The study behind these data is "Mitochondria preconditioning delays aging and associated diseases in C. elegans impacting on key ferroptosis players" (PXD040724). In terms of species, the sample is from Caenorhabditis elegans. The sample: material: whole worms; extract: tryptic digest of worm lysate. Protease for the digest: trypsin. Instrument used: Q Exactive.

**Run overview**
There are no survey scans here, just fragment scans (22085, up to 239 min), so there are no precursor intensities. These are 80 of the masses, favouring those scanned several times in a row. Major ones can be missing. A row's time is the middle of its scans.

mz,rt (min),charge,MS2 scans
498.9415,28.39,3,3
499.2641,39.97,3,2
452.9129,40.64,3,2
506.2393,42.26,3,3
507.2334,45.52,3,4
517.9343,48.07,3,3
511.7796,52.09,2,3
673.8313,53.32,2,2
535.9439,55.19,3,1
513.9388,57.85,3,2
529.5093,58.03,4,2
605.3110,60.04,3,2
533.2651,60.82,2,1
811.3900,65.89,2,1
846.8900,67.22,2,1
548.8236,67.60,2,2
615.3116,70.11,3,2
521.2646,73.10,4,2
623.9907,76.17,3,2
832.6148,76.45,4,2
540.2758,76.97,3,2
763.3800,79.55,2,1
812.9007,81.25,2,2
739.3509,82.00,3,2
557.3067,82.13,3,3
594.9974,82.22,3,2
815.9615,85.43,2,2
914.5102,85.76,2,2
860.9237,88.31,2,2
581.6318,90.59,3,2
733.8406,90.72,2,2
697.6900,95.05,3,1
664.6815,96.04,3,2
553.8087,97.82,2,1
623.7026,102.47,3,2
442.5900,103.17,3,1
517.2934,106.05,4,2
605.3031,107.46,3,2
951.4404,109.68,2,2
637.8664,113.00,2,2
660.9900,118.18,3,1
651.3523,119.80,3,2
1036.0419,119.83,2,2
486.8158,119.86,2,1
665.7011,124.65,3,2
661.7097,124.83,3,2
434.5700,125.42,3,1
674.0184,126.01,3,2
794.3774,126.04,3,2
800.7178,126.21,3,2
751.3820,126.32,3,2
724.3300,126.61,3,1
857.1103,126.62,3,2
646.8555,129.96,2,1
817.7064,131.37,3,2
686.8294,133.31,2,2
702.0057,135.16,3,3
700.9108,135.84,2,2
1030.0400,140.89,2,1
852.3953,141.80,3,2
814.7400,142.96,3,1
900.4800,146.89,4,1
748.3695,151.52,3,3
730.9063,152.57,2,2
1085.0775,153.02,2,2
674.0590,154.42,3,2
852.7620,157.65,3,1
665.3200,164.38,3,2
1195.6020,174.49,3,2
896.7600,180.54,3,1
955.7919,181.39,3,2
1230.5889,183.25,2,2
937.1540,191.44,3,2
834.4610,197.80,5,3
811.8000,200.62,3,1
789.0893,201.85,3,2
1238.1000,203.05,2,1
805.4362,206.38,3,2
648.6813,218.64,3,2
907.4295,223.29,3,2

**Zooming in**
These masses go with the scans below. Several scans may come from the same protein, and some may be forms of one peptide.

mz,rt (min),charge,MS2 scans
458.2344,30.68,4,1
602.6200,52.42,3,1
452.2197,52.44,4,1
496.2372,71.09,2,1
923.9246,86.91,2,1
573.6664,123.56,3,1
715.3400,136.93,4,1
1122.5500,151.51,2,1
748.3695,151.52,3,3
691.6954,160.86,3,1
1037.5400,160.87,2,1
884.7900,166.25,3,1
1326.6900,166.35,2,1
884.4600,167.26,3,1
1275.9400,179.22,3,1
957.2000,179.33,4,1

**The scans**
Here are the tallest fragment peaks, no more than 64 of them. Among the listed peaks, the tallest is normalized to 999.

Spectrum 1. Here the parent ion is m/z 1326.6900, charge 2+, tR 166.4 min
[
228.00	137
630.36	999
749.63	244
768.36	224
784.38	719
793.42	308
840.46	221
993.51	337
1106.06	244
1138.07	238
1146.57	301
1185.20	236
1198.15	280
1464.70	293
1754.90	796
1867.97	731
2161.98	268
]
Best hit: AADLADNLIEIDLYKAEYPSWIK at M+1 (0.60)
Peak labels: y5 630.36; b8 784.38; y6 793.42; y8 993.51; y14 1754.90; y15 1867.97

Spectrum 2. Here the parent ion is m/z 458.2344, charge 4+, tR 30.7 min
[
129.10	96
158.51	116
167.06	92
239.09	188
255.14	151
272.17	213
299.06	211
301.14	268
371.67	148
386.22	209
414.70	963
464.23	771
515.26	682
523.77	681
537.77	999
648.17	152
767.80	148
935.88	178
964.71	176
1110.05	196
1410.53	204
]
Best hit: HGNRHPEVFLQENPR (0.90)
Peak labels: y2-NH3 255.14; y2 272.17; y3 386.22; b7++ 414.70; b8++ 464.23; y4 515.26; b9++ 537.77

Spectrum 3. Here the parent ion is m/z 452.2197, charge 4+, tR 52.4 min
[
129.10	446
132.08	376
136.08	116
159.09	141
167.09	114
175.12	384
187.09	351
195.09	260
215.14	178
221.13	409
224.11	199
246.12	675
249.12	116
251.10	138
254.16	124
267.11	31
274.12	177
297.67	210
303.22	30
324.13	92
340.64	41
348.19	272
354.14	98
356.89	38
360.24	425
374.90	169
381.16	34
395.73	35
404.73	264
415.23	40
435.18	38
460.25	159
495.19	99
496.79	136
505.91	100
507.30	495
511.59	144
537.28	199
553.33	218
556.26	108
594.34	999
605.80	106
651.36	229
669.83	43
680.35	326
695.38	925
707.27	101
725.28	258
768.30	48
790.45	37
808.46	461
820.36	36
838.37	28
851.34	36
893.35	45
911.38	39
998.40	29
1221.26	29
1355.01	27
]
Best hit: SWGHEGNTELTSFGKR (0.99)
Peak labels: Imm-W 159.09; int. GH-CO 167.09; y1 175.12; int. GH 195.09; int. LT 215.14; a2 246.12; y4++ 254.16; int. HE 267.11; b2 274.12; y5++ 297.67; y2 303.22; int. GHE 324.13; y6++ 348.19; y3 360.24; y7-H2O++ 395.73; y7++ 404.73; b8++ 435.18; y8-H2O++ 460.25; y4 507.30; y14+++ 511.59; y5 594.34; y12++ 669.83; y6 695.38; b7 768.30; y7-H2O 790.45; y7 808.46; b8-H2O 851.34; b9 998.40

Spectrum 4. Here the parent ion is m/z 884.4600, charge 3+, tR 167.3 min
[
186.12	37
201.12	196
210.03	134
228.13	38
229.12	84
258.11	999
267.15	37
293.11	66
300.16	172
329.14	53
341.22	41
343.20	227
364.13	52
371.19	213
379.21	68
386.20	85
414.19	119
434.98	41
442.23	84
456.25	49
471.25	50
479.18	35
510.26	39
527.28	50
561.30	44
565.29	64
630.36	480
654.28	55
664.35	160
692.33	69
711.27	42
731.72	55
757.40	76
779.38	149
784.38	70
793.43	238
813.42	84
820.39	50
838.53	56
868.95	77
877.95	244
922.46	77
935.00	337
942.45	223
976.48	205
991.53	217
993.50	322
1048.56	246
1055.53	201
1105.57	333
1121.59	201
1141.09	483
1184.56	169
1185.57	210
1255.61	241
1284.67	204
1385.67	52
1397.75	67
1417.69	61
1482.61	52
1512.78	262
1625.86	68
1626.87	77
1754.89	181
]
Best hit: AADLADNLIEIDLYKAEYPSWIK (0.99)
Peak labels: int. DL-CO 201.12; int. NL 228.13; int. DL 229.12; b3 258.11; int. EY 293.11; int. ADL 300.16; int. NLI 341.22; a4 343.20; b4 371.19; b5 442.23; int. IEID 471.25; y9++ 561.30; y5 630.36; b7-NH3 654.28; b8 784.38; y6 793.43; y13++ 813.42; y14-H2O++ 868.95; y14++ 877.95; y7 922.46; y8-NH3 976.48; y8 993.50; y18++ 1105.57; y9 1121.59; y19++ 1141.09; y10 1284.67; y11 1397.75; y12 1512.78; y13 1625.86; y13 iso1 1626.87; y14 1754.89

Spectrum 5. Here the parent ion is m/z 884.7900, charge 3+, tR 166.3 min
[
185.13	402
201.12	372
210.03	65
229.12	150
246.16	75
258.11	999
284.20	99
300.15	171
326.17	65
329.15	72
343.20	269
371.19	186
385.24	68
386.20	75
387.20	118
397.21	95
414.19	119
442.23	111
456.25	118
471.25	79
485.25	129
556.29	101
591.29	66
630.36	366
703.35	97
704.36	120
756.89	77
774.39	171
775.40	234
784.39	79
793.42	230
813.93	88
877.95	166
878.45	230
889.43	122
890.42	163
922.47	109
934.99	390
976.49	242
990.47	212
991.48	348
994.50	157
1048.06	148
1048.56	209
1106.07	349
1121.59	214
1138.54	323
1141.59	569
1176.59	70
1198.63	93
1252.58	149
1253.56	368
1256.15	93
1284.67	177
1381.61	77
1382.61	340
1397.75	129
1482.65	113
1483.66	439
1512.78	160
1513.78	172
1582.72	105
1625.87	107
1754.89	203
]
Best hit: AADLADN(deam)LIEIDLYKAEYPSWIK (0.35) or AADLADNLIEIDLYKAEYPSWIK at M+1 (0.10)
Peak labels (best match): b3 258.11; int. ADL 300.15; a4 343.20; b4 371.19; int. SWI 387.20; y6++ 397.21; b5 442.23; int. N(deam)LIE 471.25; y5 630.36; y12++ 756.89; y6 793.42; y14++ 877.95; y14++ iso1 878.45; y7 922.47; y8-NH3 976.49; y17++ 1048.56; y18++ 1106.07; y9 1121.59; y19++ 1141.59; y10 1284.67; y11 1397.75; y12 1512.78; y12 iso1 1513.78; y13 1625.87; y14 1754.89

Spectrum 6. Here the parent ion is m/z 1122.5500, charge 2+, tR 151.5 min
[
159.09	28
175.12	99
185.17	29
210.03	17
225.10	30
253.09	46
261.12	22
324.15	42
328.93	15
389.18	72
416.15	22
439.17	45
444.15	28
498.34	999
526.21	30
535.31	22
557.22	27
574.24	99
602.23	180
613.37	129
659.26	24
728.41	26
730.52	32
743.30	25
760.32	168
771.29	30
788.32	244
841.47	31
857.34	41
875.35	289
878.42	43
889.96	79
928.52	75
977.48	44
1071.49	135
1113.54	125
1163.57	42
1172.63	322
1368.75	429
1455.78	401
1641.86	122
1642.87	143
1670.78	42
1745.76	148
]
Best hit: WYDHWSPVPYAIDDPLLR at M+1 (0.99)
Peak labels: Imm-W 159.09; y1 175.12; int. DH-CO 225.10; int. DH 253.09; int. PY 261.12; int. HW 324.15; int. YDH 416.15; int. DHW 439.17; y4 498.34; a4 574.24; b4 602.23; y5 613.37; a5 760.32; b5 788.32; y7 841.47; b6-H2O 857.34; b6 875.35; y15++ 889.96; precursor-NH3++ 1113.54; y10 1172.63; y12 1368.75; y13 1455.78; y14 1641.86; y14 iso1 1642.87; b14 1745.76

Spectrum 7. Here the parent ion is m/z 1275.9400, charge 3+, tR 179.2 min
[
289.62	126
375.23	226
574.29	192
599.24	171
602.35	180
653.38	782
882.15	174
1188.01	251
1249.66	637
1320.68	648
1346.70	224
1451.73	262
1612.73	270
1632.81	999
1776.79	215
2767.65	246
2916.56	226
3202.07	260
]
Best hit: ILEFAEVHQNAC(cam)AEYGPC(cam)GNLMAGYWLQNLIDK at M+1 (0.40) or ILEFAEVHQNAC(cam)AEYGPC(cam)GN(deam)LMAGYWLQNLIDK (0.10) or ILEFAEVHQN(deam)AC(cam)AEYGPC(cam)GNLMAGYWLQNLIDK (0.10)
Peak labels (best match): y3 375.23; y5 602.35; y10 1249.66; y11 1320.68; y12 1451.73; b14 1612.73

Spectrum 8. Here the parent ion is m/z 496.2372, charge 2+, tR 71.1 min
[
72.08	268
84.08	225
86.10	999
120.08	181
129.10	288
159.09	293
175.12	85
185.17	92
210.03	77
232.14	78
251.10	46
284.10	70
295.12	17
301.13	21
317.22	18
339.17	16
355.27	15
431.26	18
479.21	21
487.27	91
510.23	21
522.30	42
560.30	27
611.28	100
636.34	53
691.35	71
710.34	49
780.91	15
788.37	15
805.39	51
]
Best hit: WNMENLGK (0.99)
Peak labels: Imm-K-NH3 84.08; Imm-L/I 86.10; y1-H2O 129.10; Imm-W 159.09; b2-NH3 284.10; b2 301.13; y3 317.22; y4 431.26; y5 560.30; y6 691.35; y7-NH3 788.37; y7 805.39

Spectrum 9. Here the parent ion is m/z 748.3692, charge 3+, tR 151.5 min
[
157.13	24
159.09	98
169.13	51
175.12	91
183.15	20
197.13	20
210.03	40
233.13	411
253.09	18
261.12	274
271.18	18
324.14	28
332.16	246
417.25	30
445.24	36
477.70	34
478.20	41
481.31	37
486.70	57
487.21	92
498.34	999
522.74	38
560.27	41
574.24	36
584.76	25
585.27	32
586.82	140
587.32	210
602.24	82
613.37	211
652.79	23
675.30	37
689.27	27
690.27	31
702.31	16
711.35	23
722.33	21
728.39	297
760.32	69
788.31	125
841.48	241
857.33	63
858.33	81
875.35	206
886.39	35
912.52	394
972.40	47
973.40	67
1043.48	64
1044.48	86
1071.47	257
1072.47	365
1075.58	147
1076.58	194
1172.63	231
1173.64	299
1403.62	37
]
Best hit: WYDHWSPVPYAIDDPLLR (0.99)
Peak labels: Imm-W 159.09; int. PV-CO 169.13; y1 175.12; int. PV 197.13; int. PY-CO 233.13; int. DH 253.09; int. PY 261.12; y2-NH3 271.18; int. HW 324.14; int. PYA 332.16; int. PYAI 445.24; b7-H2O++ 477.70; y4-NH3 481.31; b7++ 486.70; y4 498.34; int. PYAID 560.27; a4 574.24; b9++ 584.76; b9++ iso1 585.27; y10++ 586.82; b4 602.24; y5 613.37; int. PYAIDD 675.30; y6 728.39; a5 760.32; b5 788.31; y7 841.48; b6-H2O 857.33; b6 875.35; y8 912.52; b7 972.40; a8 1043.48; b8 1071.47; y9 1075.58; y9 iso1 1076.58; y10 1172.63; y10 iso1 1173.64

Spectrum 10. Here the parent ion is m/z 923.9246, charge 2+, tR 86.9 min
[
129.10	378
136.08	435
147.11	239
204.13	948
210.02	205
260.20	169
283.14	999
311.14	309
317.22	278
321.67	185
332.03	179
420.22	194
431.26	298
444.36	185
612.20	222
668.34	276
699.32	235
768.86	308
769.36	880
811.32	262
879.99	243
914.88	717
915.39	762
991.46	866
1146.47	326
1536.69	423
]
Best hit: YFSDNTKWNMENLGK (0.90)
Peak labels: y1-H2O 129.10; Imm-Y 136.08; y1 147.11; y2 204.13; a2 283.14; b2 311.14; y3 317.22; y4 431.26; y13++ 768.86; y8 991.46

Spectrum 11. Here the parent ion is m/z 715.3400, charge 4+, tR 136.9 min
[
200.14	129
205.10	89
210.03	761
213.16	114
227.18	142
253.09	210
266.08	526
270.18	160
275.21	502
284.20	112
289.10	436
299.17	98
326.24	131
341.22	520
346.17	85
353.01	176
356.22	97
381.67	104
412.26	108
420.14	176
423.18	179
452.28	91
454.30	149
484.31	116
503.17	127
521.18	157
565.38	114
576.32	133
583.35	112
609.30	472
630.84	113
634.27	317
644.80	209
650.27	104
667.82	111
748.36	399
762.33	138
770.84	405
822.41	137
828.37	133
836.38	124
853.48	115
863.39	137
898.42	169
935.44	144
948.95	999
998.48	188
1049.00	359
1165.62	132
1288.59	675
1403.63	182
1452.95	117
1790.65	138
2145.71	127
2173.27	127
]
Best hit: C(cam)QMTLQTVTAALHDPEQWGDWDKK (0.99)
Peak labels: int. HD 253.09; y2 275.21; b2 289.10; y5++ 346.17; b3 420.14; b4-H2O 503.17; b4 521.18; y4 576.32; b5 634.27; y10++ 644.80; y6 748.36; b6 762.33; y12++ 770.84; b7 863.39; y15++ 898.42; y16++ 948.95; y17++ 998.48; y18++ 1049.00; y10 1288.59; y11 1403.63

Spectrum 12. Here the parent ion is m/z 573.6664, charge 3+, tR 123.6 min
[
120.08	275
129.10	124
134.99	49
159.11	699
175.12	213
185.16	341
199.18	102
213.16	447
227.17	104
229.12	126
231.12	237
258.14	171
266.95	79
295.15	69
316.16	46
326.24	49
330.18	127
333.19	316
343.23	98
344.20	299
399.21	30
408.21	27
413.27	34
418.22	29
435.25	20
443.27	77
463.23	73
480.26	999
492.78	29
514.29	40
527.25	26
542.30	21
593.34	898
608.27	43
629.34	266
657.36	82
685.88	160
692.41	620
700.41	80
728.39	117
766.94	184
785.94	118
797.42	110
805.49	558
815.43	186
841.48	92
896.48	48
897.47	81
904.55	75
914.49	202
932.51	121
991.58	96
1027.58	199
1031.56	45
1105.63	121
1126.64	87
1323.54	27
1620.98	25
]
Best hit: SVAIDKNSVLVLFGTR (0.99)
Peak labels: Imm-F 120.08; a2 159.11; y1 175.12; int. VL-CO 185.16; int. VL 213.16; int. ID 229.12; b3 258.14; y3-NH3 316.16; int. LVL 326.24; y3 333.19; b8-H2O++ 399.21; b8++ 408.21; y4-NH3 463.23; y4 480.26; b10++ 514.29; y5 593.34; y6 692.41; b7 728.39; y14++ 766.94; b8-H2O 797.42; y7 805.49; b8 815.43; b9-H2O 896.48; b9-NH3 897.47; y8 904.55; b9 914.49; y9 991.58; b10 1027.58; y10 1105.63; b11 1126.64

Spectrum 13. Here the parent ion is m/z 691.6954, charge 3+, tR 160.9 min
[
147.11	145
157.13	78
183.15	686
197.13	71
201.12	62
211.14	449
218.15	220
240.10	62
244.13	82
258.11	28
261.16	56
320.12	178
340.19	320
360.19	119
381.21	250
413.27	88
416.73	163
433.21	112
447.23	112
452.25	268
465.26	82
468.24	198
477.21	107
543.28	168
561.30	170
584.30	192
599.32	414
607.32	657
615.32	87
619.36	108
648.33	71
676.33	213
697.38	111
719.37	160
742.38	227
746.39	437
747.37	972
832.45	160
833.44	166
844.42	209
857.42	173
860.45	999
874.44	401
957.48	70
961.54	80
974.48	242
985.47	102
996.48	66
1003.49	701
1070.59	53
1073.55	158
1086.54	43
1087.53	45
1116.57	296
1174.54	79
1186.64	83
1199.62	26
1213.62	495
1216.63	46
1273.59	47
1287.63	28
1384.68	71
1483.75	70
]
Best hit: LADKDGFIPLEQFFAYAK (0.99)
Peak labels: y1 147.11; a2 157.13; int. IP-CO 183.15; y2-NH3 201.12; int. IP 211.14; y2 218.15; int. EQ-H2O 240.10; int. DK 244.13; int. EQ 258.11; int. DGF 320.12; int. PLE 340.19; y3 381.21; int. DGFI 433.21; y4 452.25; int. PLEQ 468.24; b5 543.28; y5 599.32; y10++ 607.32; int. PLEQF 615.32; a7 719.37; y6 746.39; b7 747.37; a8 832.45; y7-NH3 857.42; b8 860.45; y7 874.44; y8-H2O 985.47; y8 1003.49; b10 1070.59; y9 1116.57; b11 1199.62; y10 1213.62

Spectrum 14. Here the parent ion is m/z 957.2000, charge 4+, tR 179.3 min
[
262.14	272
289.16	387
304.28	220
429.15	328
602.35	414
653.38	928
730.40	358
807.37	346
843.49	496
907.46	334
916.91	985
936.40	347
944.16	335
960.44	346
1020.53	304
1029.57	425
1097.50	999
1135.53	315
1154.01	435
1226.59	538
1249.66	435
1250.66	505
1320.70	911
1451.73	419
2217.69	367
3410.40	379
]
Best hit: ILEFAEVHQNAC(cam)AEYGPC(cam)GNLMAGYWLQNLIDK at M+1 (0.45) or ILEFAEVHQN(deam)AC(cam)AEYGPC(cam)GNLMAGYWLQNLIDK (0.20) or ILEFAEVHQNAC(cam)AEYGPC(cam)GN(deam)LMAGYWLQNLIDK (0.20)
Peak labels (best match): y2 262.14; int. PC(cam)GN 429.15; y5 602.35; y6 730.40; y7 843.49; b16++ 916.91; y8 1029.57; y10 1249.66; y10 iso1 1250.66; y11 1320.70; y12 1451.73

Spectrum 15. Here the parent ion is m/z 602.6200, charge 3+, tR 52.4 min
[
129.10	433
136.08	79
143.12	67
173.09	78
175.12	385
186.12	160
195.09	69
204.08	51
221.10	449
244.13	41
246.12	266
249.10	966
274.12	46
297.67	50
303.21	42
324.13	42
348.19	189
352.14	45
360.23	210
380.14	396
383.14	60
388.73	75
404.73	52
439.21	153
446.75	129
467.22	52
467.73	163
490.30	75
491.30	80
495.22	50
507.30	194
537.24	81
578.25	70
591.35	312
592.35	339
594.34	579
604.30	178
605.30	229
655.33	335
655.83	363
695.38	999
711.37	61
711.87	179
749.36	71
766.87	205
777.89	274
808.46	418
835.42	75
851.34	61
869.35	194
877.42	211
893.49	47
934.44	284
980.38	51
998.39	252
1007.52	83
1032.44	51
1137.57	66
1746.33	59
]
The same neutral mass as scan 3, in a different charge state and at about the same time. The peaks in common include that scan's y3, y4, y5, y5++, y6, y6++, y7 and y7++.
Best hit: SWGHEGNTELTSFGKR (0.90)
Peak labels: y1 175.12; a2 246.12; b2 274.12; y5++ 297.67; y2 303.21; int. GHE 324.13; y6++ 348.19; y3 360.23; y7++ 404.73; y4 507.30; y5 594.34; y6 695.38; y14++ 766.87; y7 808.46; b8-H2O 851.34; b8 869.35; b9-H2O 980.38; b9 998.39

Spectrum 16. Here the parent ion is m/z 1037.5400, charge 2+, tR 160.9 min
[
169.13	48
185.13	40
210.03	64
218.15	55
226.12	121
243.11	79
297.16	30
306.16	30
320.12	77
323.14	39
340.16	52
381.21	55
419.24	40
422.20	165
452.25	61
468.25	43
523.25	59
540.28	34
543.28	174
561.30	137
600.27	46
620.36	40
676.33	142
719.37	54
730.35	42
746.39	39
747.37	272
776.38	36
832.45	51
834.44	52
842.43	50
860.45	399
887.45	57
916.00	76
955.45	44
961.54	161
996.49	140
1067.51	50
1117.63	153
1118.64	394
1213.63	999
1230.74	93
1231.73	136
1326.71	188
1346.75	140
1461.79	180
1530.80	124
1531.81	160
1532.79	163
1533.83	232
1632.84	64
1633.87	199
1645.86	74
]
Best hit: LADKDGFIPLEQFFAYAK at M+1 (0.90)
Peak labels: b2 185.13; y2 218.15; int. DGF 320.12; y3 381.21; y4 452.25; int. PLEQ 468.25; b5 543.28; a7 719.37; b7-NH3 730.35; y6 746.39; b7 747.37; a8 832.45; b8-H2O 842.43; b8 860.45; y10 1213.63; y11 1326.71; y13 1530.80; y13 iso1 1531.81

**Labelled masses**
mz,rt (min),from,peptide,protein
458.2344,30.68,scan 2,HGNRHPEVFLQENPR,acp-6
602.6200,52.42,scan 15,SWGHEGNTELTSFGKR,acp-6
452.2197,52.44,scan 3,SWGHEGNTELTSFGKR,acp-6
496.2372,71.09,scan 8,WNMENLGK,acp-6
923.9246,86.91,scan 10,YFSDNTKWNMENLGK,acp-6
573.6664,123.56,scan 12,SVAIDKNSVLVLFGTR,acp-6
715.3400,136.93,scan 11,C(cam)QMTLQTVTAALHDPEQWGDWDKK,acp-6
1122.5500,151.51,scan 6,WYDHWSPVPYAIDDPLLR at M+1,acp-6
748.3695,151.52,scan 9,WYDHWSPVPYAIDDPLLR,acp-6
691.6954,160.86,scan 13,LADKDGFIPLEQFFAYAK,acp-6
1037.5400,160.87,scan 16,LADKDGFIPLEQFFAYAK at M+1,acp-6
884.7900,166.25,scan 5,AADLADN(deam)LIEIDLYKAEYPSWIK (only a guess),"acp-6, if the peptide is right"
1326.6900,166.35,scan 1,AADLADNLIEIDLYKAEYPSWIK at M+1 (uncertain),"acp-6, if the peptide is right"
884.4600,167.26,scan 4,AADLADNLIEIDLYKAEYPSWIK,acp-6
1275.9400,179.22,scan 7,ILEFAEVHQNAC(cam)AEYGPC(cam)GNLMAGYWLQNLIDK at M+1 (only a guess),"acp-6, if the peptide is right"
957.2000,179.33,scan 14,ILEFAEVHQNAC(cam)AEYGPC(cam)GNLMAGYWLQNLIDK at M+1 (uncertain),acp-6

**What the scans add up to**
- Scans 2, 3, 4, 6, 8, 9, 10, 11, 12, 13, 14, 15 and 16: 10 peptides of Histidine phosphatase family protein (acp-6, Q9GUF2). These scans cover residues 23-69, 105-146, 184-221, 237-269 and 350-367 of its 381 residues. Scans 1, 5 and 7 may belong here too.